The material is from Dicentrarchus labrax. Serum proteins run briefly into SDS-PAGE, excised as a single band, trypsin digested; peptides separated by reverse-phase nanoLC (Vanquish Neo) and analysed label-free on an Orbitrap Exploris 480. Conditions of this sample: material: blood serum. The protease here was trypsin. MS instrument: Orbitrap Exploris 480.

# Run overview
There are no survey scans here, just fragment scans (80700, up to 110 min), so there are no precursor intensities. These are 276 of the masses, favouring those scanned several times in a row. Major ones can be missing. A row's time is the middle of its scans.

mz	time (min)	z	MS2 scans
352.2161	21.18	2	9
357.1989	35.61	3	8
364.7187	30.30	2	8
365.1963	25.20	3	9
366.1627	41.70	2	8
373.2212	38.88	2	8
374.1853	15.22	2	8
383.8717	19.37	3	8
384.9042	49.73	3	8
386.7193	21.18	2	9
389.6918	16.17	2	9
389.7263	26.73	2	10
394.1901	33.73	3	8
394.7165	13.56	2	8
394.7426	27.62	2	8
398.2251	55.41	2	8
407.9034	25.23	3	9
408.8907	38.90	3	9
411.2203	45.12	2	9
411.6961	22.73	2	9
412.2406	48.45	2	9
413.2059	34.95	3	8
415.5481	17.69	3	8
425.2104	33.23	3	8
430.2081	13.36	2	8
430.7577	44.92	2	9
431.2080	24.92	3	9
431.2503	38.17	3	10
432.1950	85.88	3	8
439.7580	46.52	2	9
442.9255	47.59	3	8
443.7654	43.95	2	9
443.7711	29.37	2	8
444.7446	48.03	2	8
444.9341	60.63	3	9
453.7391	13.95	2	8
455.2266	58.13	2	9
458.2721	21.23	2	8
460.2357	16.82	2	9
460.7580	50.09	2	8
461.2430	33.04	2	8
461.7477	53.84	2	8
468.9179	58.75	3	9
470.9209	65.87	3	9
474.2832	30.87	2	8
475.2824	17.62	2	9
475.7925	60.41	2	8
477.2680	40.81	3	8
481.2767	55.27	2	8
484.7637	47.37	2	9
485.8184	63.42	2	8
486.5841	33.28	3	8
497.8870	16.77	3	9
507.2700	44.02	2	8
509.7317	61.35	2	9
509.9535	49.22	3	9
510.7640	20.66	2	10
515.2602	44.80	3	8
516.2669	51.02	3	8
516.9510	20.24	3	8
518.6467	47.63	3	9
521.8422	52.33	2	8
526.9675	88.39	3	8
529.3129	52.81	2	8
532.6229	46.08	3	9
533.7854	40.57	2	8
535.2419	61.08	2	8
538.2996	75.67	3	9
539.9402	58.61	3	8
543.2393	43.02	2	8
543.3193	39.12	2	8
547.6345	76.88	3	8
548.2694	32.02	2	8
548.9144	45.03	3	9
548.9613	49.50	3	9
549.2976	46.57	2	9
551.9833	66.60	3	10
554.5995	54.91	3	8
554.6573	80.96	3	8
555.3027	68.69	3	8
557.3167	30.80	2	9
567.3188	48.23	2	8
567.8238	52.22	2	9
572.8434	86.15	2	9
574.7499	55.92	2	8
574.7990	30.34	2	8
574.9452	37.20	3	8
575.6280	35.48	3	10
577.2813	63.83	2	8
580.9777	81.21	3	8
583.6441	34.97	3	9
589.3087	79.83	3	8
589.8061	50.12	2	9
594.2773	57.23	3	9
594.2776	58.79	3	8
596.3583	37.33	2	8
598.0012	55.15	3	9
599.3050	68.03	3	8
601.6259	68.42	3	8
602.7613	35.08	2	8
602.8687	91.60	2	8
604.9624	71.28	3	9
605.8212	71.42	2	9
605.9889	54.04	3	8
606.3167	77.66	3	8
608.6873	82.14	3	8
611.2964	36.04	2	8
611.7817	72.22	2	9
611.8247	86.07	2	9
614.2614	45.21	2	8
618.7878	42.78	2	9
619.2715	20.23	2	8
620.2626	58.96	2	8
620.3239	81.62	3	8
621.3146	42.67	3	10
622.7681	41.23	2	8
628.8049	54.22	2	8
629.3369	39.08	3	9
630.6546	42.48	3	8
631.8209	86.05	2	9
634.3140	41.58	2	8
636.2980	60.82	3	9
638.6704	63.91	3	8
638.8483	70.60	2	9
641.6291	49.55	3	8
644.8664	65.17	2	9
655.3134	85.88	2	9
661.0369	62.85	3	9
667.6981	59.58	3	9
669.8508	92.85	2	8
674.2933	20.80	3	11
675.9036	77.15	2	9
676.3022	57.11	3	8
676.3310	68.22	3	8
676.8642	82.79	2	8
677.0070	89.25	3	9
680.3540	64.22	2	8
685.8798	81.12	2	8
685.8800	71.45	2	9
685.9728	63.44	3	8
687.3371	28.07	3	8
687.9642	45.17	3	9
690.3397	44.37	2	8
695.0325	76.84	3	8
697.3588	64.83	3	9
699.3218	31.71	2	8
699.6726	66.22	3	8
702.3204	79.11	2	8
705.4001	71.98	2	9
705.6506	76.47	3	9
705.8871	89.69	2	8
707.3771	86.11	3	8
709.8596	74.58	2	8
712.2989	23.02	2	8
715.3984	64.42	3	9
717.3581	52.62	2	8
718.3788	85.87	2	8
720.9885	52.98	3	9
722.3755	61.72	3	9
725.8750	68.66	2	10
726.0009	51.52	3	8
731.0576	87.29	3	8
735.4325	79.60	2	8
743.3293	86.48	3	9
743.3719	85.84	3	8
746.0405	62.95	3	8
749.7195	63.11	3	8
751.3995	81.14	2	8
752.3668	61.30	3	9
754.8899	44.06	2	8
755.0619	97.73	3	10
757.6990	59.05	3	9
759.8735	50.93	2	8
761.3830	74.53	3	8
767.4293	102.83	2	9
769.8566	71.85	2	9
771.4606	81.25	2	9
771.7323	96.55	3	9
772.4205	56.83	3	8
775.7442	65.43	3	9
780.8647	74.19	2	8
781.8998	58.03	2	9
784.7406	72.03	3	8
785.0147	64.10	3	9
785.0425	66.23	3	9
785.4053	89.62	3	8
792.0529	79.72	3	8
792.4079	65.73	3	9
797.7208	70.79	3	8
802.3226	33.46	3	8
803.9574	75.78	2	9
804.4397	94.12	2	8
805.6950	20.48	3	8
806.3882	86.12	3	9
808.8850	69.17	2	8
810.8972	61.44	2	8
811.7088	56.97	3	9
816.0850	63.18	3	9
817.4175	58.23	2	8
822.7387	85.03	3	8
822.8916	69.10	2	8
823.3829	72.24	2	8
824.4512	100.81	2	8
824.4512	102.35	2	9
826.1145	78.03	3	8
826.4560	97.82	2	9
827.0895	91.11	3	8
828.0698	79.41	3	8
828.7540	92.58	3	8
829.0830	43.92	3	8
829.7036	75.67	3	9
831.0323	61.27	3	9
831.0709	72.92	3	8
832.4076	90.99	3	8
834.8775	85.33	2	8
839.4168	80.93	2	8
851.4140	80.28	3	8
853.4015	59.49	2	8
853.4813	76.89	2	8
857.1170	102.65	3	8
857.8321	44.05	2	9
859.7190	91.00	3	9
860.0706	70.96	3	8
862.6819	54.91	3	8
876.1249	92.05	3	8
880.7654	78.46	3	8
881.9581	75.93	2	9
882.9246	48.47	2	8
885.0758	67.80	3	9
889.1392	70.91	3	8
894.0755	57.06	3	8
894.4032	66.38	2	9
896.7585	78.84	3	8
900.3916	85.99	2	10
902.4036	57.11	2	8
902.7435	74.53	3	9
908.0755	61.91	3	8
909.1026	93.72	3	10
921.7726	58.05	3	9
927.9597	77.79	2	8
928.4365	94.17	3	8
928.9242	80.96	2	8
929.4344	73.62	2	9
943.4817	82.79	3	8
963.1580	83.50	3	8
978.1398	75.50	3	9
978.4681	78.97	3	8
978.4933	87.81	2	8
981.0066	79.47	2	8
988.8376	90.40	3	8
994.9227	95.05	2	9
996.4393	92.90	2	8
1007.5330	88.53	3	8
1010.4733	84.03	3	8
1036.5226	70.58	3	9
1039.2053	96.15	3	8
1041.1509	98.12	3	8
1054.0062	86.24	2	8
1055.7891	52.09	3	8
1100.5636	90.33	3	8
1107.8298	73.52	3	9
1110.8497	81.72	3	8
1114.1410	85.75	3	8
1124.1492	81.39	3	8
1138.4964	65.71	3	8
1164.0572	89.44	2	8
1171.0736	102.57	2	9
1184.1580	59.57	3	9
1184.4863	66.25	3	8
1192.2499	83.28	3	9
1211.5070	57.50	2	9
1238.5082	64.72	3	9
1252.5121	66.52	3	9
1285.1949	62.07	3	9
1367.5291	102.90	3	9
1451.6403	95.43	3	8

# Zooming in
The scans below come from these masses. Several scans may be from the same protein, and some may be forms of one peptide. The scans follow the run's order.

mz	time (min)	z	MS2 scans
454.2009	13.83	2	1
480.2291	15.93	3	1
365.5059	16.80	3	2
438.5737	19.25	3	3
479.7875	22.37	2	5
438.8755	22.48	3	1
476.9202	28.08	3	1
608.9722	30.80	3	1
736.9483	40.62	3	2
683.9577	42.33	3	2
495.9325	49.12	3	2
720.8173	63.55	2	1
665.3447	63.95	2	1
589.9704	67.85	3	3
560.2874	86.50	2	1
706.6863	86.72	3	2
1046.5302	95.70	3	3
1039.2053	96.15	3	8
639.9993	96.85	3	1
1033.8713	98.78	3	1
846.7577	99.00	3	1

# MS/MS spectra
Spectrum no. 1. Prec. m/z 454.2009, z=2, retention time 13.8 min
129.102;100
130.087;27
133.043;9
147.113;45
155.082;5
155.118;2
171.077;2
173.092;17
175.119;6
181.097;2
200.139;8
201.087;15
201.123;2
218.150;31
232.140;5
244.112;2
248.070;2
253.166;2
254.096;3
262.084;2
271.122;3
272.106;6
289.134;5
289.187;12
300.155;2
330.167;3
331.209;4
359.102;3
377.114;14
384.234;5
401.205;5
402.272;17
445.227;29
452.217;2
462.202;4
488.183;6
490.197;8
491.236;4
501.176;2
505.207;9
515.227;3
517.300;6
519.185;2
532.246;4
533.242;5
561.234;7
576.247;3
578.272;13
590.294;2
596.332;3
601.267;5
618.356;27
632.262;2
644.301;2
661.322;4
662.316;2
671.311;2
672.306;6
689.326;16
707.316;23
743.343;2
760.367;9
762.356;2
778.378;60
Plausible peptides:
1) AEESC[Carbamidomethyl]VGR: 90%
From: Vitronectin b (vtnb, A0A8C4D8N5)
What each peak is:
129.102;100 (?)
130.087;27 (?)
133.043;9 (C(cam) immonium)
147.113;45 (?)
155.082;5 (?)
155.118;2 (?)
171.077;2 (?)
173.092;17 (a2)
175.119;6 (y1)
181.097;2 (?)
200.139;8 (?)
201.087;15 (b2)
201.123;2 (?)
218.150;31 (?)
232.140;5 (y2)
244.112;2 (?)
248.070;2 (?)
253.166;2 (?)
254.096;3 (?)
262.084;2 (?)
271.122;3 (?)
272.106;6 (?)
289.134;5 (?)
289.187;12 (?)
300.155;2 (?)
330.167;3 (?)
331.209;4 (y3)
359.102;3 (?)
377.114;14 (?)
384.234;5 (?)
401.205;5 (?)
402.272;17 (?)
445.227;29 (?)
452.217;2 (?)
462.202;4 (?)
488.183;6 (?)
490.197;8 (?)
491.236;4 (y4)
501.176;2 (?)
505.207;9 (?)
515.227;3 (?)
517.300;6 (?)
519.185;2 (?)
532.246;4 (?)
533.242;5 (?)
561.234;7 (?)
576.247;3 (?)
578.272;13 (y5)
590.294;2 (?)
596.332;3 (?)
601.267;5 (?)
618.356;27 (?)
632.262;2 (?)
644.301;2 (?)
661.322;4 (?)
662.316;2 (?)
671.311;2 (?)
672.306;6 (?)
689.326;16 (?)
707.316;23 (y6)
743.343;2 (?)
760.367;9 (?)
762.356;2 (?)
778.378;60 (?)

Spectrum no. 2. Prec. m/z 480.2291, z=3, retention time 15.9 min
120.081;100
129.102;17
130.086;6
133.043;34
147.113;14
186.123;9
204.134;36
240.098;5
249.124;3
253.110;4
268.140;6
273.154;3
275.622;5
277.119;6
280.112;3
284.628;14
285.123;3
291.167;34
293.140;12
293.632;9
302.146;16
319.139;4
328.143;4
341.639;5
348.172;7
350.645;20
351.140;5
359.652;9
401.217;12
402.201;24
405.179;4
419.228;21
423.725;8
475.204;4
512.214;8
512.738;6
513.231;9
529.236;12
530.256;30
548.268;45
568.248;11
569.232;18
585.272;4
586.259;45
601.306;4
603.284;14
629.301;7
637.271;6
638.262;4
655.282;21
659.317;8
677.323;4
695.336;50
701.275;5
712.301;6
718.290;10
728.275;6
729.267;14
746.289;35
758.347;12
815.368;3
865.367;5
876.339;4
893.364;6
Plausible peptides: no confident match
Part of the spectrum fits: QRENGC[Carbamidomethyl]FEQSGK [z=3] - y1 147.113, y2 204.134, y3 291.167, y4 419.228, y5 548.268, b5 585.272, y6 695.336

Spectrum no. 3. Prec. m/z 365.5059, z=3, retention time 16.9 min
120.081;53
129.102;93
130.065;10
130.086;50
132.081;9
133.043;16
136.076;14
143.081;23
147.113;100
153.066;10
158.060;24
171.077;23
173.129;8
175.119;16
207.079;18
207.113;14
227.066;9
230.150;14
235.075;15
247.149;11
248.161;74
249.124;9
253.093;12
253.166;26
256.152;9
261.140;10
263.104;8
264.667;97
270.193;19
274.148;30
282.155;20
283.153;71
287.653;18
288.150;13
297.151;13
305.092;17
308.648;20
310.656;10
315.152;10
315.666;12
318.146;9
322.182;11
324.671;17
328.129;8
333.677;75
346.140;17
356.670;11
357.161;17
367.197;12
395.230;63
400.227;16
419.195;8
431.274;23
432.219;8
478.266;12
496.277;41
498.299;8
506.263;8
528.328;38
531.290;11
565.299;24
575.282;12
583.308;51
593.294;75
Plausible peptides:
1) C[Carbamidomethyl]GSFDPQRK: 99%
From: Vitronectin b (vtnb, A0A8C4D8N5)
What each peak is:
120.081;53 (F immonium)
129.102;93 (y1-H2O)
130.065;10 (?)
130.086;50 (y1-NH3)
132.081;9 (?)
133.043;16 (a1)
136.076;14 (?)
143.081;23 (?)
147.113;100 (y1)
153.066;10 (?)
158.060;24 (?)
171.077;23 (?)
173.129;8 (?)
175.119;16 (?)
207.079;18 (?)
207.113;14 (?)
227.066;9 (?)
230.150;14 (?)
235.075;15 (?)
247.149;11 (?)
248.161;74 (?)
249.124;9 (?)
253.093;12 (?)
253.166;26 (?)
256.152;9 (y4-NH3++)
261.140;10 (?)
263.104;8 (?)
264.667;97 (y4++)
270.193;19 (?)
274.148;30 (?)
282.155;20 (?)
283.153;71 (?)
287.653;18 (?)
288.150;13 (?)
297.151;13 (?)
305.092;17 (b3)
308.648;20 (?)
310.656;10 (?)
315.152;10 (?)
315.666;12 (?)
318.146;9 (?)
322.182;11 (y5++)
324.671;17 (?)
328.129;8 (?)
333.677;75 (?)
346.140;17 (?)
356.670;11 (?)
357.161;17 (?)
367.197;12 (?)
395.230;63 (?)
400.227;16 (?)
419.195;8 (?)
431.274;23 (y3)
432.219;8 (?)
478.266;12 (?)
496.277;41 (?)
498.299;8 (?)
506.263;8 (?)
528.328;38 (y4)
531.290;11 (?)
565.299;24 (?)
575.282;12 (?)
583.308;51 (?)
593.294;75 (?)

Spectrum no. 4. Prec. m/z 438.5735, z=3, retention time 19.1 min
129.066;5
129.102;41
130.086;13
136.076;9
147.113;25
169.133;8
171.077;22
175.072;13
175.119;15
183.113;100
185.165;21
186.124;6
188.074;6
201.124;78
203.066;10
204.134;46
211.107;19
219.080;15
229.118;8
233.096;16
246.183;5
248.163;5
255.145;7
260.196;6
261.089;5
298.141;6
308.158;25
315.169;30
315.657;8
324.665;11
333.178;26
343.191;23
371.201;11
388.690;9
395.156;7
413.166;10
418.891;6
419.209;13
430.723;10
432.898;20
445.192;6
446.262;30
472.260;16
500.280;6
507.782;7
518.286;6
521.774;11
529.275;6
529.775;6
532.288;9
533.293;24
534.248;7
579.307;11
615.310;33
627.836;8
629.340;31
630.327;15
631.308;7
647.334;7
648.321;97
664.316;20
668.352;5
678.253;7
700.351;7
Plausible peptides:
1) RVDSARPPYPR: 99%
From: Vitronectin b (vtnb, A0A8C4D8N5)
What each peak is:
129.066;5 (?)
129.102;41 (?)
130.086;13 (?)
136.076;9 (Y immonium)
147.113;25 (?)
169.133;8 (?)
171.077;22 (?)
175.072;13 (?)
175.119;15 (y1)
183.113;100 (?)
185.165;21 (?)
186.124;6 (?)
188.074;6 (?)
201.124;78 (?)
203.066;10 (?)
204.134;46 (?)
211.107;19 (?)
219.080;15 (?)
229.118;8 (?)
233.096;16 (?)
246.183;5 (?)
248.163;5 (?)
255.145;7 (y2-NH3)
260.196;6 (?)
261.089;5 (?)
298.141;6 (?)
308.158;25 (?)
315.169;30 (?)
315.657;8 (?)
324.665;11 (?)
333.178;26 (?)
343.191;23 (b6++)
371.201;11 (b3)
388.690;9 (?)
395.156;7 (?)
413.166;10 (?)
418.891;6 (?)
419.209;13 (?)
430.723;10 (?)
432.898;20 (precursor-NH3+++)
445.192;6 (?)
446.262;30 (?)
472.260;16 (y8++)
500.280;6 (?)
507.782;7 (?)
518.286;6 (?)
521.774;11 (b9++)
529.275;6 (b5)
529.775;6 (y9++)
532.288;9 (y4)
533.293;24 (?)
534.248;7 (?)
579.307;11 (y10++)
615.310;33 (?)
627.836;8 (?)
629.340;31 (y5)
630.327;15 (?)
631.308;7 (?)
647.334;7 (?)
648.321;97 (?)
664.316;20 (?)
668.352;5 (b6-NH3)
678.253;7 (?)
700.351;7 (?)

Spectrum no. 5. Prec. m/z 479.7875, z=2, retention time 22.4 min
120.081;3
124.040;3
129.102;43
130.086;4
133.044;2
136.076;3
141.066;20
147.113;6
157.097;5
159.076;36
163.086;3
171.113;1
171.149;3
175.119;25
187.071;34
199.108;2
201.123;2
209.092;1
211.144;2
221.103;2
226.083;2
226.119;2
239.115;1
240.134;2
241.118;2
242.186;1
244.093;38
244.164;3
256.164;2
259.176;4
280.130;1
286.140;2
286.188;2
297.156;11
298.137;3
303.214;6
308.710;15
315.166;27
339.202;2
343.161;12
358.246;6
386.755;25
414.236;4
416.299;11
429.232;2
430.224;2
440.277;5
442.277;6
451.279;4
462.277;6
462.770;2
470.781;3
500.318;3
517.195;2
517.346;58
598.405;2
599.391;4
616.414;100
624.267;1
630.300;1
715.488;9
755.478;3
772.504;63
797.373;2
Plausible peptides:
1) DQVSILRK: 70%
2) another sequence or form: 30%
From: Uncharacterized protein (LOC127367284, A0A8C4I9L3), if the peptide is right
What each peak is:
120.081;3 (?)
124.040;3 (?)
129.102;43 (y1-H2O)
130.086;4 (y1-NH3)
133.044;2 (?)
136.076;3 (?)
141.066;20 (?)
147.113;6 (y1)
157.097;5 (?)
159.076;36 (?)
163.086;3 (?)
171.113;1 (?)
171.149;3 (?)
175.119;25 (?)
187.071;34 (?)
199.108;2 (?)
201.123;2 (?)
209.092;1 (?)
211.144;2 (?)
221.103;2 (?)
226.083;2 (b2-H2O)
226.119;2 (?)
239.115;1 (?)
240.134;2 (?)
241.118;2 (?)
242.186;1 (?)
244.093;38 (b2)
244.164;3 (?)
256.164;2 (?)
259.176;4 (?)
280.130;1 (?)
286.140;2 (?)
286.188;2 (y2-NH3)
297.156;11 (?)
298.137;3 (?)
303.214;6 (y2)
308.710;15 (y5++)
315.166;27 (a3)
339.202;2 (?)
343.161;12 (b3)
358.246;6 (y6++)
386.755;25 (?)
414.236;4 (?)
416.299;11 (y3)
429.232;2 (?)
430.224;2 (?)
440.277;5 (?)
442.277;6 (?)
451.279;4 (?)
462.277;6 (?)
462.770;2 (?)
470.781;3 (precursor-H2O++)
500.318;3 (?)
517.195;2 (?)
517.346;58 (?)
598.405;2 (y5-H2O)
599.391;4 (y5-NH3)
616.414;100 (y5)
624.267;1 (?)
630.300;1 (?)
715.488;9 (y6)
755.478;3 (?)
772.504;63 (?)
797.373;2 (?)

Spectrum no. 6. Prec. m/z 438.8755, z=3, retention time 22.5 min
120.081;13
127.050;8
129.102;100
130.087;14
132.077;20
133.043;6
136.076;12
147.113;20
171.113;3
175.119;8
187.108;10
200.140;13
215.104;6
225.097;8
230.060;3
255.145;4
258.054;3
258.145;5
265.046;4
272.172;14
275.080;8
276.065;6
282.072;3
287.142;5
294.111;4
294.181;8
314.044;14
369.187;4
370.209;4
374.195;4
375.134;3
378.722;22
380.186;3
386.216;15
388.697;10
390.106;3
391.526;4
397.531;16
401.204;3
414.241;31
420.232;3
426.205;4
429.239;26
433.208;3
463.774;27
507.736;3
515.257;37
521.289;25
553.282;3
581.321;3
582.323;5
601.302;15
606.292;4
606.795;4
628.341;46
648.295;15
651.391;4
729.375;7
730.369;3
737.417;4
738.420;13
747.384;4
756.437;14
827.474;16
Plausible peptides:
1) GDKYHQYEFK: 90%
From: Vitronectin b (vtnb, A0A8C4D8N5)
What each peak is:
120.081;13 (F immonium)
127.050;8 (?)
129.102;100 (y1-H2O)
130.087;14 (y1-NH3)
132.077;20 (?)
133.043;6 (?)
136.076;12 (Y immonium)
147.113;20 (y1)
171.113;3 (?)
175.119;8 (?)
187.108;10 (?)
200.140;13 (?)
215.104;6 (?)
225.097;8 (?)
230.060;3 (?)
255.145;4 (?)
258.054;3 (?)
258.145;5 (?)
265.046;4 (?)
272.172;14 (?)
275.080;8 (?)
276.065;6 (?)
282.072;3 (?)
287.142;5 (?)
294.111;4 (?)
294.181;8 (y2)
314.044;14 (?)
369.187;4 (?)
370.209;4 (?)
374.195;4 (?)
375.134;3 (?)
378.722;22 (?)
380.186;3 (?)
386.216;15 (?)
388.697;10 (?)
390.106;3 (?)
391.526;4 (?)
397.531;16 (?)
401.204;3 (?)
414.241;31 (?)
420.232;3 (?)
426.205;4 (y6++)
429.239;26 (?)
433.208;3 (precursor-NH3+++)
463.774;27 (?)
507.736;3 (y7++)
515.257;37 (?)
521.289;25 (?)
553.282;3 (?)
581.321;3 (?)
582.323;5 (?)
601.302;15 (?)
606.292;4 (?)
606.795;4 (?)
628.341;46 (?)
648.295;15 (?)
651.391;4 (?)
729.375;7 (?)
730.369;3 (?)
737.417;4 (?)
738.420;13 (?)
747.384;4 (?)
756.437;14 (?)
827.474;16 (?)
Another precursor seems to contribute: NC[Carbamidomethyl]DVAKIENPR [z=3] - y1 175.119, y2 272.172, b2 275.080, y3 386.216, b3 390.106, y4 515.257, y5 628.341, y6 756.437, y7 827.474

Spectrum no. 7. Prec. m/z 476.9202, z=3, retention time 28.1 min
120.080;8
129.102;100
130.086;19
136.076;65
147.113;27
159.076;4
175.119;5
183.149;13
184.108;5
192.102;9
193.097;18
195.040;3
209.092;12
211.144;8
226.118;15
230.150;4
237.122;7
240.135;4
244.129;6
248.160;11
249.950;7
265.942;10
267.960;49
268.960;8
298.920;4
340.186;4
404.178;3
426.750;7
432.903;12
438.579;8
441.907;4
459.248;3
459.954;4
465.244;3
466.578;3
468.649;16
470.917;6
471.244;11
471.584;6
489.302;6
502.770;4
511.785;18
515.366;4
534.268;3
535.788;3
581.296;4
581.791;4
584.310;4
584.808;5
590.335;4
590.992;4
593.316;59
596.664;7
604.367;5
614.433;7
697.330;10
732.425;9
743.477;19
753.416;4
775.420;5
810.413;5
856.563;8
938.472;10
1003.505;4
Plausible peptides:
1) DKYYRVDLQTK: 99%
From: Vitronectin b (vtnb, A0A8C4D8N5)
What each peak is:
120.080;8 (?)
129.102;100 (y1-H2O)
130.086;19 (y1-NH3)
136.076;65 (Y immonium)
147.113;27 (y1)
159.076;4 (?)
175.119;5 (?)
183.149;13 (?)
184.108;5 (?)
192.102;9 (?)
193.097;18 (?)
195.040;3 (?)
209.092;12 (?)
211.144;8 (?)
226.118;15 (b2-H2O)
230.150;4 (y2-H2O)
237.122;7 (?)
240.135;4 (?)
244.129;6 (b2)
248.160;11 (y2)
249.950;7 (?)
265.942;10 (?)
267.960;49 (?)
268.960;8 (?)
298.920;4 (?)
340.186;4 (?)
404.178;3 (?)
426.750;7 (?)
432.903;12 (?)
438.579;8 (y10+++)
441.907;4 (?)
459.248;3 (?)
459.954;4 (?)
465.244;3 (?)
466.578;3 (?)
468.649;16 (?)
470.917;6 (precursor-H2O+++)
471.244;11 (precursor-NH3+++)
471.584;6 (?)
489.302;6 (y4)
502.770;4 (?)
511.785;18 (y8++)
515.366;4 (?)
534.268;3 (internal-YRVD)
535.788;3 (?)
581.296;4 (?)
581.791;4 (?)
584.310;4 (y9-H2O++)
584.808;5 (y9-NH3++)
590.335;4 (?)
590.992;4 (?)
593.316;59 (y9++)
596.664;7 (?)
604.367;5 (?)
614.433;7 (?)
697.330;10 (?)
732.425;9 (?)
743.477;19 (?)
753.416;4 (?)
775.420;5 (?)
810.413;5 (?)
856.563;8 (?)
938.472;10 (?)
1003.505;4 (?)

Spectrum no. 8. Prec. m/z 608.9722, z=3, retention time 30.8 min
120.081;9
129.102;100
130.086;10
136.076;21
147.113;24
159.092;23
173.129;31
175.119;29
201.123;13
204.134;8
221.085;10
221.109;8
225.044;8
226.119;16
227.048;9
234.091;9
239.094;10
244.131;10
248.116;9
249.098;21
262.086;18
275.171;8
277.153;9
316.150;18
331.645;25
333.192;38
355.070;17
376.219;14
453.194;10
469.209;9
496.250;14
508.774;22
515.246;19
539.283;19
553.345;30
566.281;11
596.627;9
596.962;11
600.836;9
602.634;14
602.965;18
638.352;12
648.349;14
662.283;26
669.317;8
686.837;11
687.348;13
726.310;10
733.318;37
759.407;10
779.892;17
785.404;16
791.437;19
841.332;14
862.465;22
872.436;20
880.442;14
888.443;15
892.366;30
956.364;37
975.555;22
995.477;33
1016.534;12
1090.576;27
Plausible peptides: unidentified
Part of the spectrum fits: KEADAM[Oxidation]AVDGGQVYTAGK [z=3] - y1 147.113, y2 204.134, y3 275.171, y4 376.219, b5 515.246, y5 539.283, y6 638.352, b6 662.283, b7 733.318, y10 995.477

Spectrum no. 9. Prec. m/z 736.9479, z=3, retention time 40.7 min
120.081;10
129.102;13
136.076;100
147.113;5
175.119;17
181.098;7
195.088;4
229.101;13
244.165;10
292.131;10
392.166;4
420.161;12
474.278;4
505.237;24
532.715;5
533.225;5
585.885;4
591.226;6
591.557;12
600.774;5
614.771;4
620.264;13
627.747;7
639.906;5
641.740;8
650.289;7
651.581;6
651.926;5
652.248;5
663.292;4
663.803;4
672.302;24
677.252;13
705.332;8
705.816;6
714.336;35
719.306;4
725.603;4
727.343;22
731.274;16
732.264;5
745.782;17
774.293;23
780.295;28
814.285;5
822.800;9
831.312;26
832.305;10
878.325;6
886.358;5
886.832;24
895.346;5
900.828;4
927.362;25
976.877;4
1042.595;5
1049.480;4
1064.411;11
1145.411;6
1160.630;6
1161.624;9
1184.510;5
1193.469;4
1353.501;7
Plausible peptides: unassigned

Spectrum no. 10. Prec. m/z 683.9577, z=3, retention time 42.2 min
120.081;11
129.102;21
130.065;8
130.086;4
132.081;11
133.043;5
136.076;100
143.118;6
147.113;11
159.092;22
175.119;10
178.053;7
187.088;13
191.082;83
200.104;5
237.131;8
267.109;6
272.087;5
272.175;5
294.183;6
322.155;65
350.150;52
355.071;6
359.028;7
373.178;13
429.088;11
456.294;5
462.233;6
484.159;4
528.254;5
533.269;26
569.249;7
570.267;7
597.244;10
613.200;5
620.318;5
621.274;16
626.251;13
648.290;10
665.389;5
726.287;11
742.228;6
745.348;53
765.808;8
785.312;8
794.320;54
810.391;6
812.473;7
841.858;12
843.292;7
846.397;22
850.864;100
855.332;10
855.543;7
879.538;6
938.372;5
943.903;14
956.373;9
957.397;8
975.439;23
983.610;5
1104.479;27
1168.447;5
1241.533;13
Plausible peptides:
1) YWLGC[Carbamidomethyl]EHEETPDASRAE: 99%
From: Vitronectin b (vtnb, A0A8C4D8N5)
What each peak is:
120.081;11 (?)
129.102;21 (?)
130.065;8 (?)
130.086;4 (?)
132.081;11 (?)
133.043;5 (C(cam) immonium)
136.076;100 (Y immonium)
143.118;6 (?)
147.113;11 (?)
159.092;22 (W immonium)
175.119;10 (?)
178.053;7 (?)
187.088;13 (?)
191.082;83 (?)
200.104;5 (?)
237.131;8 (?)
267.109;6 (internal-EH)
272.087;5 (?)
272.175;5 (?)
294.183;6 (?)
322.155;65 (a2)
350.150;52 (b2)
355.071;6 (?)
359.028;7 (?)
373.178;13 (y7++)
429.088;11 (?)
456.294;5 (?)
462.233;6 (y4)
484.159;4 (internal-GC[Carbamidomethyl]EH)
528.254;5 (?)
533.269;26 (y5)
569.249;7 (?)
570.267;7 (?)
597.244;10 (?)
613.200;5 (?)
620.318;5 (?)
621.274;16 (y11++)
626.251;13 (?)
648.290;10 (y6)
665.389;5 (?)
726.287;11 (?)
742.228;6 (?)
745.348;53 (y7)
765.808;8 (y13++)
785.312;8 (y14-H2O++)
794.320;54 (y14++)
810.391;6 (?)
812.473;7 (?)
841.858;12 (y15-H2O++)
843.292;7 (?)
846.397;22 (y8)
850.864;100 (y15++)
855.332;10 (?)
855.543;7 (?)
879.538;6 (?)
938.372;5 (?)
943.903;14 (y16++)
956.373;9 (?)
957.397;8 (?)
975.439;23 (y9)
983.610;5 (?)
1104.479;27 (y10)
1168.447;5 (?)
1241.533;13 (y11)

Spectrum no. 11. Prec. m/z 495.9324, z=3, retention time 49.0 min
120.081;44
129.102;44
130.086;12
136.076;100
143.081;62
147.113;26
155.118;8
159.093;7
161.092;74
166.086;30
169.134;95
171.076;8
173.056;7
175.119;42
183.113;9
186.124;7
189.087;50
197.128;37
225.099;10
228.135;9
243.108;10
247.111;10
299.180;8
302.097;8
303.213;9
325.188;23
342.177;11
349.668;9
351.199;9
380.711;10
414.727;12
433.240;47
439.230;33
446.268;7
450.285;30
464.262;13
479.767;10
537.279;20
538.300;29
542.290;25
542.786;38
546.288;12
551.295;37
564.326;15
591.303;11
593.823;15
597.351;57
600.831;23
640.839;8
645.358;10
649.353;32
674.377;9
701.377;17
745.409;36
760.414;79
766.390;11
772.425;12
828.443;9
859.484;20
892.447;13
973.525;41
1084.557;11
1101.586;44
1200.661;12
Plausible peptides:
1) STPVQNVYFFKR: 99%
From: Vitronectin b (vtnb, A0A8C4D8N5)
What each peak is:
120.081;44 (F immonium)
129.102;44 (?)
130.086;12 (?)
136.076;100 (Y immonium)
143.081;62 (?)
147.113;26 (?)
155.118;8 (?)
159.093;7 (?)
161.092;74 (a2)
166.086;30 (?)
169.134;95 (internal-PV-CO)
171.076;8 (b2-H2O)
173.056;7 (?)
175.119;42 (y1)
183.113;9 (?)
186.124;7 (?)
189.087;50 (b2)
197.128;37 (internal-PV)
225.099;10 (?)
228.135;9 (internal-VQ)
243.108;10 (internal-QN)
247.111;10 (?)
299.180;8 (y4++)
302.097;8 (?)
303.213;9 (y2)
325.188;23 (internal-PVQ)
342.177;11 (internal-VQN)
349.668;9 (?)
351.199;9 (?)
380.711;10 (y5++)
414.727;12 (?)
433.240;47 (y10+++)
439.230;33 (internal-PVQN)
446.268;7 (?)
450.285;30 (y3)
464.262;13 (?)
479.767;10 (?)
537.279;20 (?)
538.300;29 (internal-PVQNV)
542.290;25 (?)
542.786;38 (y8-NH3++)
546.288;12 (?)
551.295;37 (y8++)
564.326;15 (?)
591.303;11 (?)
593.823;15 (?)
597.351;57 (y4)
600.831;23 (y9++)
640.839;8 (y10-NH3++)
645.358;10 (?)
649.353;32 (y10++)
674.377;9 (?)
701.377;17 (?)
745.409;36 (?)
760.414;79 (y5)
766.390;11 (?)
772.425;12 (?)
828.443;9 (?)
859.484;20 (y6)
892.447;13 (?)
973.525;41 (y7)
1084.557;11 (y8-NH3)
1101.586;44 (y8)
1200.661;12 (y9)

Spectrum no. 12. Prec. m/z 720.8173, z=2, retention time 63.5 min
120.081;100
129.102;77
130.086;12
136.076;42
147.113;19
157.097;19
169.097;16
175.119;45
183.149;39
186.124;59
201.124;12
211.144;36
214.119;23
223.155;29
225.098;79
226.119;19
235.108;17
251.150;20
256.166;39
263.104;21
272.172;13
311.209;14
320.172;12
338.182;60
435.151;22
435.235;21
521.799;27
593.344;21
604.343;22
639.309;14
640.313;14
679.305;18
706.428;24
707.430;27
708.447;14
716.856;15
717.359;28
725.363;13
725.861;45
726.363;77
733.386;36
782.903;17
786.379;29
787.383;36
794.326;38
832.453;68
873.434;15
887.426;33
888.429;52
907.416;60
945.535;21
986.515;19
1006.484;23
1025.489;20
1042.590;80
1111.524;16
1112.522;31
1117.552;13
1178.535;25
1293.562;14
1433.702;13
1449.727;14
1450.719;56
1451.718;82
Plausible peptides:
1) FDGDVLDEDYPR: 99%
From: Vitronectin b (vtnb, A0A8C4D8N5)
What each peak is:
120.081;100 (F immonium)
129.102;77 (?)
130.086;12 (?)
136.076;42 (Y immonium)
147.113;19 (?)
157.097;19 (?)
169.097;16 (?)
175.119;45 (y1)
183.149;39 (?)
186.124;59 (?)
201.124;12 (?)
211.144;36 (?)
214.119;23 (?)
223.155;29 (?)
225.098;79 (?)
226.119;19 (?)
235.108;17 (a2)
251.150;20 (?)
256.166;39 (?)
263.104;21 (b2)
272.172;13 (y2)
311.209;14 (?)
320.172;12 (?)
338.182;60 (?)
435.151;22 (b4)
435.235;21 (y3)
521.799;27 (?)
593.344;21 (?)
604.343;22 (?)
639.309;14 (?)
640.313;14 (?)
679.305;18 (y5)
706.428;24 (?)
707.430;27 (?)
708.447;14 (?)
716.856;15 (?)
717.359;28 (?)
725.363;13 (?)
725.861;45 (?)
726.363;77 (?)
733.386;36 (?)
782.903;17 (?)
786.379;29 (?)
787.383;36 (?)
794.326;38 (y6)
832.453;68 (?)
873.434;15 (?)
887.426;33 (?)
888.429;52 (?)
907.416;60 (y7)
945.535;21 (?)
986.515;19 (?)
1006.484;23 (y8)
1025.489;20 (?)
1042.590;80 (?)
1111.524;16 (?)
1112.522;31 (?)
1117.552;13 (?)
1178.535;25 (y10)
1293.562;14 (y11)
1433.702;13 (?)
1449.727;14 (?)
1450.719;56 (?)
1451.718;82 (?)

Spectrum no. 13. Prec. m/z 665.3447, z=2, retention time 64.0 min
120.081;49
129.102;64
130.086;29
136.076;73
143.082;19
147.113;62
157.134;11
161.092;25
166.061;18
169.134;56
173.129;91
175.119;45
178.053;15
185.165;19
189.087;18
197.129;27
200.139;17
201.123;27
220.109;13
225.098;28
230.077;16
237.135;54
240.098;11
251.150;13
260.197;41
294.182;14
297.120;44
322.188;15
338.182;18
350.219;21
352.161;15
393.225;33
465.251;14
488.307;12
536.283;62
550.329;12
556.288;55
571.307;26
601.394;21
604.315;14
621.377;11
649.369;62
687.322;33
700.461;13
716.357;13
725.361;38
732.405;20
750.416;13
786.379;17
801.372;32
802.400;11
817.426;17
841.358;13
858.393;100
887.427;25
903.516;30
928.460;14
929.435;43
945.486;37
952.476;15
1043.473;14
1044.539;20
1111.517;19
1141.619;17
Compared with scan 11, this peptide measures about 156.10 Da lighter. Recurring here: that scan's b2. Shifted by that mass: that scan's y2 to 147.113 (y1 here), y3 to 294.182 (y2 here), y5 to 604.315 (y4 here), y7 to 817.426 (y6 here), y8 to 945.486 (y7 here).
Plausible peptides:
1) STPVQNVYFFK: 99%
From: Vitronectin b (vtnb, A0A8C4D8N5)
What each peak is:
120.081;49 (F immonium)
129.102;64 (y1-H2O)
130.086;29 (y1-NH3)
136.076;73 (Y immonium)
143.082;19 (?)
147.113;62 (y1)
157.134;11 (?)
161.092;25 (a2)
166.061;18 (?)
169.134;56 (?)
173.129;91 (?)
175.119;45 (?)
178.053;15 (?)
185.165;19 (?)
189.087;18 (b2)
197.129;27 (?)
200.139;17 (?)
201.123;27 (?)
220.109;13 (?)
225.098;28 (?)
230.077;16 (?)
237.135;54 (?)
240.098;11 (?)
251.150;13 (?)
260.197;41 (?)
294.182;14 (y2)
297.120;44 (?)
322.188;15 (?)
338.182;18 (?)
350.219;21 (?)
352.161;15 (?)
393.225;33 (?)
465.251;14 (?)
488.307;12 (?)
536.283;62 (?)
550.329;12 (?)
556.288;55 (?)
571.307;26 (y9++)
601.394;21 (?)
604.315;14 (y4)
621.377;11 (?)
649.369;62 (?)
687.322;33 (?)
700.461;13 (?)
716.357;13 (?)
725.361;38 (?)
732.405;20 (?)
750.416;13 (?)
786.379;17 (?)
801.372;32 (?)
802.400;11 (?)
817.426;17 (y6)
841.358;13 (?)
858.393;100 (?)
887.427;25 (?)
903.516;30 (?)
928.460;14 (y7-NH3)
929.435;43 (?)
945.486;37 (y7)
952.476;15 (?)
1043.473;14 (?)
1044.539;20 (?)
1111.517;19 (?)
1141.619;17 (y9)
Another precursor seems to contribute: VHLDAITSDNAGNMYAFR [z=3] - y1 175.119, b2 237.135, y2 322.188, b3 350.219, y3 393.225, b5 536.283, y4 556.288, b6 649.369, b7 750.416, y6 801.372, y7 858.393, y8 929.435, b9 952.476, y9 1043.473

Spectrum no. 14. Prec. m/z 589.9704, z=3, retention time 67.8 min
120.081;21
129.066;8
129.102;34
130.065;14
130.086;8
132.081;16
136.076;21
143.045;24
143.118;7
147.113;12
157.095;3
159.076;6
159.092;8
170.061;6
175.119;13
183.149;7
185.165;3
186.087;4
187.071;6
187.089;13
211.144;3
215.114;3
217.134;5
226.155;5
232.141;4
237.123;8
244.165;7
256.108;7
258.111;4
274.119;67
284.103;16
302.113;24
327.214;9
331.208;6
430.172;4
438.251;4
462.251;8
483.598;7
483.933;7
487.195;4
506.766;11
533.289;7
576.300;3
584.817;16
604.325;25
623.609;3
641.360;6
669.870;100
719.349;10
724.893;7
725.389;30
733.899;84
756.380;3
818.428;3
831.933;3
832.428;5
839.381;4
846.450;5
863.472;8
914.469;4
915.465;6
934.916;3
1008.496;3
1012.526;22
Plausible peptides:
1) DWQGIRPPVDAAMVGR: 99%
From: Vitronectin b (vtnb, A0A8C4D8N5)
What each peak is:
120.081;21 (?)
129.066;8 (?)
129.102;34 (?)
130.065;14 (?)
130.086;8 (?)
132.081;16 (?)
136.076;21 (?)
143.045;24 (?)
143.118;7 (?)
147.113;12 (?)
157.095;3 (?)
159.076;6 (internal-DA-CO)
159.092;8 (W immonium)
170.061;6 (?)
175.119;13 (y1)
183.149;7 (?)
185.165;3 (?)
186.087;4 (internal-QG)
187.071;6 (internal-DA)
187.089;13 (?)
211.144;3 (?)
215.114;3 (y2-NH3)
217.134;5 (?)
226.155;5 (?)
232.141;4 (y2)
237.123;8 (?)
244.165;7 (?)
256.108;7 (?)
258.111;4 (internal-DAA)
274.119;67 (a2)
284.103;16 (b2-H2O)
302.113;24 (b2)
327.214;9 (internal-GIR)
331.208;6 (y3)
430.172;4 (b3)
438.251;4 (?)
462.251;8 (y4)
483.598;7 (?)
483.933;7 (?)
487.195;4 (b4)
506.766;11 (y10++)
533.289;7 (y5)
576.300;3 (y11-NH3++)
584.817;16 (y11++)
604.325;25 (y6)
623.609;3 (?)
641.360;6 (y12++)
669.870;100 (y13++)
719.349;10 (y7)
724.893;7 (y14-H2O++)
725.389;30 (y14-NH3++)
733.899;84 (y14++)
756.380;3 (b6)
818.428;3 (y8)
831.933;3 (?)
832.428;5 (?)
839.381;4 (?)
846.450;5 (?)
863.472;8 (?)
914.469;4 (?)
915.465;6 (y9)
934.916;3 (?)
1008.496;3 (?)
1012.526;22 (y10)

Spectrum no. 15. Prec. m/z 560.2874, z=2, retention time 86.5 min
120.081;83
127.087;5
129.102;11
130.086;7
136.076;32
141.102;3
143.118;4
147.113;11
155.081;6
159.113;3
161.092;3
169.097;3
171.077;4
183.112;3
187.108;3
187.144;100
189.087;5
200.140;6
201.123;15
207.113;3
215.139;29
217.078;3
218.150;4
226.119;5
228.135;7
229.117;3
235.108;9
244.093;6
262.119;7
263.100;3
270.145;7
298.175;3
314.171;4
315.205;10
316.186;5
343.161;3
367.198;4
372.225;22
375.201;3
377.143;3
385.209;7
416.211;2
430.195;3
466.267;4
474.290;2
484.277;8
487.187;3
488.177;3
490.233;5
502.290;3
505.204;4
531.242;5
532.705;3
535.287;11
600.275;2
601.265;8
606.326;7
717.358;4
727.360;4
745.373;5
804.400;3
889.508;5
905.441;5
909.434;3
Plausible peptides: no confident match

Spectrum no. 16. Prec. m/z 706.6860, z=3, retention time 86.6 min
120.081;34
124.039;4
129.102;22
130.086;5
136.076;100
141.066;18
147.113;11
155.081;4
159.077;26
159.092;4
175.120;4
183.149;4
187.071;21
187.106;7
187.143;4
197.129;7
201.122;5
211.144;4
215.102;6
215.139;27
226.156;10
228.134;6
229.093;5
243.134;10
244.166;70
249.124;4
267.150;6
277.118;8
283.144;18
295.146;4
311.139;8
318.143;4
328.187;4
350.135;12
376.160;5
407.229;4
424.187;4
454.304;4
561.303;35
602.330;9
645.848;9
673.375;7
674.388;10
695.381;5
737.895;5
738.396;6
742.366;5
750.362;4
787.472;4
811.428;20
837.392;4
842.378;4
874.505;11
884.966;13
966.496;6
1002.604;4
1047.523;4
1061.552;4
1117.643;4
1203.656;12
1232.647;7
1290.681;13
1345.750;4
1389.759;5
Plausible peptides:
1) GEYFFELDDKSILPGYPK: 99%
From: Vitronectin b (vtnb, A0A8C4D8N5)
What each peak is:
120.081;34 (F immonium)
124.039;4 (?)
129.102;22 (y1-H2O)
130.086;5 (y1-NH3)
136.076;100 (Y immonium)
141.066;18 (?)
147.113;11 (y1)
155.081;4 (internal-PG)
159.077;26 (a2)
159.092;4 (?)
175.120;4 (?)
183.149;4 (internal-LP-CO)
187.071;21 (b2)
187.106;7 (?)
187.143;4 (?)
197.129;7 (?)
201.122;5 (internal-SI)
211.144;4 (internal-LP)
215.102;6 (?)
215.139;27 (internal-EL-CO)
226.156;10 (y2-H2O)
228.134;6 (?)
229.093;5 (?)
243.134;10 (internal-EL)
244.166;70 (y2)
249.124;4 (internal-FE-CO)
267.150;6 (internal-FF-CO)
277.118;8 (internal-FE)
283.144;18 (internal-YF-CO)
295.146;4 (internal-FF)
311.139;8 (internal-YF)
318.143;4 (internal-PGY)
328.187;4 (?)
350.135;12 (b3)
376.160;5 (?)
407.229;4 (y3)
424.187;4 (internal-FFE)
454.304;4 (?)
561.303;35 (y5)
602.330;9 (?)
645.848;9 (?)
673.375;7 (y12++)
674.388;10 (y6)
695.381;5 (?)
737.895;5 (y13++)
738.396;6 (y13++ isotope)
742.366;5 (?)
750.362;4 (?)
787.472;4 (y7)
811.428;20 (y14++)
837.392;4 (?)
842.378;4 (?)
874.505;11 (y8)
884.966;13 (y15++)
966.496;6 (y16++)
1002.604;4 (y9)
1047.523;4 (?)
1061.552;4 (?)
1117.643;4 (?)
1203.656;12 (?)
1232.647;7 (y11)
1290.681;13 (?)
1345.750;4 (y12)
1389.759;5 (?)

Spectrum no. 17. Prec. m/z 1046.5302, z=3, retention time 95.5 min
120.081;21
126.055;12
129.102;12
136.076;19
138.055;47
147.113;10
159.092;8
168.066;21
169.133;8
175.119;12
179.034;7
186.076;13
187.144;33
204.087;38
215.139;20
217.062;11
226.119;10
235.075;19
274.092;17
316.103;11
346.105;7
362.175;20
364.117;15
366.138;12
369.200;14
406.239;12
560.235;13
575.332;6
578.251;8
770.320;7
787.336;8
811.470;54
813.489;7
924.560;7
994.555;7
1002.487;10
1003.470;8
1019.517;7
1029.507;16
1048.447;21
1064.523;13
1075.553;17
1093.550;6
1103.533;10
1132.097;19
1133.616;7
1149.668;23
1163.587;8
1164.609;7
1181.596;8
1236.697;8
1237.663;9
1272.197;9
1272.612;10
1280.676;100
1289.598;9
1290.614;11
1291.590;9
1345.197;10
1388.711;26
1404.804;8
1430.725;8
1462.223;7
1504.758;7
Plausible peptides: no confident match

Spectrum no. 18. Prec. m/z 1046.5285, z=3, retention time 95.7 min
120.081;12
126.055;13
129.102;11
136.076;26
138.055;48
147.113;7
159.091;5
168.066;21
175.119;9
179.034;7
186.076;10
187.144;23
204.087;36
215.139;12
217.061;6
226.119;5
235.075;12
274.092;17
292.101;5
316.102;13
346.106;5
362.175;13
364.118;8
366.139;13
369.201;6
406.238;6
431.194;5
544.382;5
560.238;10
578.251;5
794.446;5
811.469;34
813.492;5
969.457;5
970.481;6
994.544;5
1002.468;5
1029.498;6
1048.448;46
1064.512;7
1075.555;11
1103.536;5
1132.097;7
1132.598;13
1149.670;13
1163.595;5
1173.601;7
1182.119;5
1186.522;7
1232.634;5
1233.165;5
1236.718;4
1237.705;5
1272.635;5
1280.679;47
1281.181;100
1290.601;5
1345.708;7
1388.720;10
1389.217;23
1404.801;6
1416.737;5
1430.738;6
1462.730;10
Plausible peptides: unknown

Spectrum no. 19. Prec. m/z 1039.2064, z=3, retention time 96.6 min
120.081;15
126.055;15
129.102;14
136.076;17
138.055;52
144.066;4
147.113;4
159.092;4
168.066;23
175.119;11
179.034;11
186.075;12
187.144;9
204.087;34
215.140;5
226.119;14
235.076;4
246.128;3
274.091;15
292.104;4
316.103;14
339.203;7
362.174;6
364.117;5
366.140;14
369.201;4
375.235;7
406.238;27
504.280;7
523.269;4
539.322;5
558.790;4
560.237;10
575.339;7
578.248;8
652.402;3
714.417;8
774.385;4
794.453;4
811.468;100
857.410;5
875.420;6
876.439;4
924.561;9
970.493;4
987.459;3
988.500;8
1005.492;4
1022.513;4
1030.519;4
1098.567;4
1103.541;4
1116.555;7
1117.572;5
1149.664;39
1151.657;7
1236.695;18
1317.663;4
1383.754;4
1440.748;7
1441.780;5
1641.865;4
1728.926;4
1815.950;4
Plausible peptides:
1) TIM[Oxidation]SEPTVIGAIASSGGSGFSPQLPPIETVR: 99%
From: Alpha-2-macroglobulin (A0A8P4K8M8)
What each peak is:
120.081;15 (F immonium)
126.055;15 (?)
129.102;14 (?)
136.076;17 (?)
138.055;52 (?)
144.066;4 (?)
147.113;4 (?)
159.092;4 (?)
168.066;23 (?)
175.119;11 (y1)
179.034;11 (?)
186.075;12 (?)
187.144;9 (a2)
204.087;34 (?)
215.140;5 (b2)
226.119;14 (internal-PQ)
235.076;4 (internal-M[Oxidation]S)
246.128;3 (?)
274.091;15 (?)
292.104;4 (?)
316.103;14 (?)
339.203;7 (internal-PQL)
362.174;6 (b3)
364.117;5 (internal-M[Oxidation]SE)
366.140;14 (?)
369.201;4 (?)
375.235;7 (y3)
406.238;27 (y7++)
504.280;7 (y4)
523.269;4 (?)
539.322;5 (internal-PTVIGA)
558.790;4 (?)
560.237;10 (b5-H2O)
575.339;7 (y10++)
578.248;8 (b5)
652.402;3 (?)
714.417;8 (y6)
774.385;4 (?)
794.453;4 (y7-NH3)
811.468;100 (y7)
857.410;5 (b8-H2O)
875.420;6 (b8)
876.439;4 (?)
924.561;9 (y8)
970.493;4 (b9-H2O)
987.459;3 (?)
988.500;8 (b9)
1005.492;4 (?)
1022.513;4 (?)
1030.519;4 (?)
1098.567;4 (b11-H2O)
1103.541;4 (?)
1116.555;7 (b11)
1117.572;5 (?)
1149.664;39 (y10)
1151.657;7 (?)
1236.695;18 (y11)
1317.663;4 (?)
1383.754;4 (y12)
1440.748;7 (?)
1441.780;5 (?)
1641.865;4 (y16)
1728.926;4 (?)
1815.950;4 (y18)

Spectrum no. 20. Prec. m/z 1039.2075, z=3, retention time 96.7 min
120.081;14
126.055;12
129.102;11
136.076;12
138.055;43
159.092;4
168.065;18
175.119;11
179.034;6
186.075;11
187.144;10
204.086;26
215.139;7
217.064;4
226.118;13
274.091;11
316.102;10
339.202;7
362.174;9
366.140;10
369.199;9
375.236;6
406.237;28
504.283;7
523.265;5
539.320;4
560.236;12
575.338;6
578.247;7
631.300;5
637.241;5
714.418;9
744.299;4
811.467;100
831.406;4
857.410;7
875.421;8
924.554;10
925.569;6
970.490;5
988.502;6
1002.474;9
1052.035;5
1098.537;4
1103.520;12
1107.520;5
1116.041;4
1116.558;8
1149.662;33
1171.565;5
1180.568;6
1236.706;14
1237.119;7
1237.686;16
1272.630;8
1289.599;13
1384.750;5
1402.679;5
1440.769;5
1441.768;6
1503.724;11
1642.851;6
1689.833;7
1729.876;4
The same precursor as scan 19 and at about the same time. The peaks in common include scan 19's y4, y6, y7, y7++, y8, y10, y10++ and y11.
Plausible peptides:
1) TIM[Oxidation]SEPTVIGAIASSGGSGFSPQLPPIETVR: 99%
From: Alpha-2-macroglobulin (A0A8P4K8M8)
What each peak is:
120.081;14 (F immonium)
126.055;12 (?)
129.102;11 (?)
136.076;12 (?)
138.055;43 (?)
159.092;4 (?)
168.065;18 (?)
175.119;11 (y1)
179.034;6 (?)
186.075;11 (?)
187.144;10 (a2)
204.086;26 (?)
215.139;7 (b2)
217.064;4 (?)
226.118;13 (internal-PQ)
274.091;11 (?)
316.102;10 (?)
339.202;7 (internal-PQL)
362.174;9 (b3)
366.140;10 (?)
369.199;9 (?)
375.236;6 (y3)
406.237;28 (y7++)
504.283;7 (y4)
523.265;5 (?)
539.320;4 (internal-PTVIGA)
560.236;12 (b5-H2O)
575.338;6 (y10++)
578.247;7 (b5)
631.300;5 (?)
637.241;5 (?)
714.418;9 (y6)
744.299;4 (?)
811.467;100 (y7)
831.406;4 (?)
857.410;7 (b8-H2O)
875.421;8 (b8)
924.554;10 (y8)
925.569;6 (?)
970.490;5 (b9-H2O)
988.502;6 (b9)
1002.474;9 (?)
1052.035;5 (?)
1098.537;4 (b11-H2O)
1103.520;12 (?)
1107.520;5 (?)
1116.041;4 (?)
1116.558;8 (b11)
1149.662;33 (y10)
1171.565;5 (?)
1180.568;6 (?)
1236.706;14 (y11)
1237.119;7 (?)
1237.686;16 (?)
1272.630;8 (?)
1289.599;13 (?)
1384.750;5 (?)
1402.679;5 (?)
1440.769;5 (y13)
1441.768;6 (y13 isotope)
1503.724;11 (?)
1642.851;6 (?)
1689.833;7 (?)
1729.876;4 (?)

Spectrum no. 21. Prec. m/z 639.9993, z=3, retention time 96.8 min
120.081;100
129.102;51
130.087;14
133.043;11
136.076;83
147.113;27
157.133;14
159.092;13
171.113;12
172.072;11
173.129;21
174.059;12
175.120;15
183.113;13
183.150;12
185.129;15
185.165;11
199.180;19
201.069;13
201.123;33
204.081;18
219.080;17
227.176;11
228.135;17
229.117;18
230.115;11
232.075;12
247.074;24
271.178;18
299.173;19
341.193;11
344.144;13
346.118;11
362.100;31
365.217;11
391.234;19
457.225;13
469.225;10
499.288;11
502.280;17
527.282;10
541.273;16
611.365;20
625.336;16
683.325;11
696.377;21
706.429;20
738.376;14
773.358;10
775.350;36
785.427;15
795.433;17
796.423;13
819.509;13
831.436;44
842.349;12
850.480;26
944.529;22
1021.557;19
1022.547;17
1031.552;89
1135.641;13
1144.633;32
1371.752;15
Plausible peptides: not identified

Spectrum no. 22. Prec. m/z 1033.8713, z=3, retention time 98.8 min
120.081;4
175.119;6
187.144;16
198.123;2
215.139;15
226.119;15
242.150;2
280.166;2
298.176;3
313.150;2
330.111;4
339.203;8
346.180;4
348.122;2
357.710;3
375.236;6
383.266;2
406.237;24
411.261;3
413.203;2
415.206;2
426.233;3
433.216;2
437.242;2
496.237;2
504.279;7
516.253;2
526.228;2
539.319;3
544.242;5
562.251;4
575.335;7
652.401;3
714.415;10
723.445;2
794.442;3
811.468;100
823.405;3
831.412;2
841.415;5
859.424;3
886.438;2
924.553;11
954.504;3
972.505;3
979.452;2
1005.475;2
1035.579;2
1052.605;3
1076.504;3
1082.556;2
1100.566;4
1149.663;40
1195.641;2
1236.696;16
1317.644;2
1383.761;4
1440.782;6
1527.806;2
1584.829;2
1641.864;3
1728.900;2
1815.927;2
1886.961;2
Compared with scan 19, the neutral mass is about 16.01 Da lighter. The peaks in common include that scan's y7++, y8, y10, y10++, y11, y12, y16 and y18. Moved by the same mass: that scan's b5 to 562.251, b8 to 859.424, b9 to 972.505, b11 to 1100.566.
Plausible peptides:
1) TIMSEPTVIGAIASSGGSGFSPQLPPIETVR: 99%
From: Alpha-2-macroglobulin (A0A8P4K8M8)
What each peak is:
120.081;4 (F immonium)
175.119;6 (y1)
187.144;16 (a2)
198.123;2 (internal-PQ-CO)
215.139;15 (b2)
226.119;15 (internal-PQ)
242.150;2 (internal-QL)
280.166;2 (internal-PTV-H2O)
298.176;3 (internal-PTV)
313.150;2 (internal-SPQ)
330.111;4 (internal-MSE-H2O)
339.203;8 (internal-PQL)
346.180;4 (b3)
348.122;2 (internal-MSE)
357.710;3 (y6++)
375.236;6 (y3)
383.266;2 (?)
406.237;24 (y7++)
411.261;3 (internal-PTVI)
413.203;2 (?)
415.206;2 (b4-H2O)
426.233;3 (internal-SPQL)
433.216;2 (b4)
437.242;2 (internal-PPIE)
496.237;2 (?)
504.279;7 (y4)
516.253;2 (?)
526.228;2 (?)
539.319;3 (internal-PTVIGA)
544.242;5 (b5-H2O)
562.251;4 (b5)
575.335;7 (y10++)
652.401;3 (?)
714.415;10 (y6)
723.445;2 (?)
794.442;3 (y7-NH3)
811.468;100 (y7)
823.405;3 (?)
831.412;2 (?)
841.415;5 (b8-H2O)
859.424;3 (b8)
886.438;2 (?)
924.553;11 (y8)
954.504;3 (b9-H2O)
972.505;3 (b9)
979.452;2 (?)
1005.475;2 (?)
1035.579;2 (y9-NH3)
1052.605;3 (y9)
1076.504;3 (?)
1082.556;2 (b11-H2O)
1100.566;4 (b11)
1149.663;40 (y10)
1195.641;2 (b12-H2O)
1236.696;16 (y11)
1317.644;2 (?)
1383.761;4 (y12)
1440.782;6 (y13)
1527.806;2 (y14)
1584.829;2 (y15)
1641.864;3 (y16)
1728.900;2 (y17)
1815.927;2 (y18)
1886.961;2 (y19)

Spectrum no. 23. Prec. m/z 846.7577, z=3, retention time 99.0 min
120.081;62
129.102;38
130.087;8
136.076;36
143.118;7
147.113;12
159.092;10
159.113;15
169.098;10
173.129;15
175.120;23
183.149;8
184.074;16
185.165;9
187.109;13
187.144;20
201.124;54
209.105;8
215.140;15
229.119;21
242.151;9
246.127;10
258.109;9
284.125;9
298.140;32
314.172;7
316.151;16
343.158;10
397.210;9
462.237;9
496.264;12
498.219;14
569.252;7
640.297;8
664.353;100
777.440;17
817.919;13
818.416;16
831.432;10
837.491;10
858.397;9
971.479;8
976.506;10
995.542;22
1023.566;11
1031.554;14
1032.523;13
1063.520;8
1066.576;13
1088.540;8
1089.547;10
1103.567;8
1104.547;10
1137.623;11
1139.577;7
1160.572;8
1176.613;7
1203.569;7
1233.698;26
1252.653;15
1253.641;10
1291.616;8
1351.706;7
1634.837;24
Plausible peptides:
1) DISVGFDGIPDAVDAAFAIPAPSHR: 98%
From: Vitronectin b (vtnb, A0A8C4D8N5)
What each peak is:
120.081;62 (F immonium)
129.102;38 (?)
130.087;8 (?)
136.076;36 (?)
143.118;7 (?)
147.113;12 (?)
159.092;10 (?)
159.113;15 (internal-SV-CO)
169.098;10 (internal-PA)
173.129;15 (?)
175.120;23 (y1)
183.149;8 (?)
184.074;16 (?)
185.165;9 (?)
187.109;13 (internal-SV)
187.144;20 (?)
201.124;54 (a2)
209.105;8 (?)
215.140;15 (?)
229.119;21 (b2)
242.151;9 (?)
246.127;10 (?)
258.109;9 (internal-DAA)
284.125;9 (internal-PDA)
298.140;32 (b3-H2O)
314.172;7 (?)
316.151;16 (b3)
343.158;10 (?)
397.210;9 (b4-H2O)
462.237;9 (?)
496.264;12 (y4)
498.219;14 (internal-PDAVD)
569.252;7 (?)
640.297;8 (?)
664.353;100 (y6)
777.440;17 (y7)
817.919;13 (y16++)
818.416;16 (y16++ isotope)
831.432;10 (?)
837.491;10 (?)
858.397;9 (?)
971.479;8 (?)
976.506;10 (?)
995.542;22 (y9)
1023.566;11 (?)
1031.554;14 (?)
1032.523;13 (?)
1063.520;8 (?)
1066.576;13 (y10)
1088.540;8 (?)
1089.547;10 (?)
1103.567;8 (y22-NH3++)
1104.547;10 (?)
1137.623;11 (y11)
1139.577;7 (?)
1160.572;8 (?)
1176.613;7 (?)
1203.569;7 (?)
1233.698;26 (?)
1252.653;15 (y12)
1253.641;10 (?)
1291.616;8 (?)
1351.706;7 (y13)
1634.837;24 (y16)

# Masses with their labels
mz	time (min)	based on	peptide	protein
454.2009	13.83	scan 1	AEESC[Carbamidomethyl]VGR	vtnb
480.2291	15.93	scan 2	not assigned	-
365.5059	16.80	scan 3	C[Carbamidomethyl]GSFDPQRK	vtnb
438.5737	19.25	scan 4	RVDSARPPYPR	vtnb
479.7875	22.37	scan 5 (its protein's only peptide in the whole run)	DQVSILRK (uncertain)	Uncharacterized protein (A0A8C4I9L3), if the peptide is right (rests on one peptide)
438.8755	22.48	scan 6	GDKYHQYEFK	vtnb
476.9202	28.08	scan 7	DKYYRVDLQTK	vtnb
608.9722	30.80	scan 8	not assigned	-
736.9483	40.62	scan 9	not assigned	-
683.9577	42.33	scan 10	YWLGC[Carbamidomethyl]EHEETPDASRAE	vtnb
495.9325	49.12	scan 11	STPVQNVYFFKR	vtnb
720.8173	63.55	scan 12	FDGDVLDEDYPR	vtnb
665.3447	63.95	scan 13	STPVQNVYFFK	vtnb
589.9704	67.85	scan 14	DWQGIRPPVDAAMVGR	vtnb
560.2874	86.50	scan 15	not assigned	-
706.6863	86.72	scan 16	GEYFFELDDKSILPGYPK	vtnb
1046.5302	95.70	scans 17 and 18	not assigned	-
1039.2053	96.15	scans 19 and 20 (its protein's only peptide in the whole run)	TIM[Oxidation]SEPTVIGAIASSGGSGFSPQLPPIETVR	Alpha-2-macroglobulin (A0A8P4K8M8) (rests on one peptide)
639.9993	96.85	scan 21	not assigned	-
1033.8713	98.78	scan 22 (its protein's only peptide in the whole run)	TIMSEPTVIGAIASSGGSGFSPQLPPIETVR	Alpha-2-macroglobulin (A0A8P4K8M8) (rests on one peptide)
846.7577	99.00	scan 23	DISVGFDGIPDAVDAAFAIPAPSHR	vtnb

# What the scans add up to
- Scans 1, 3, 4, 6, 7, 10, 11, 12, 13, 14, 16 and 23: 12 peptides of Vitronectin b (vtnb, A0A8C4D8N5). These scans cover residues 20-36, 142-159, 195-231, 241-250, 307-322, 390-423 and 428-444 of its 446 residues.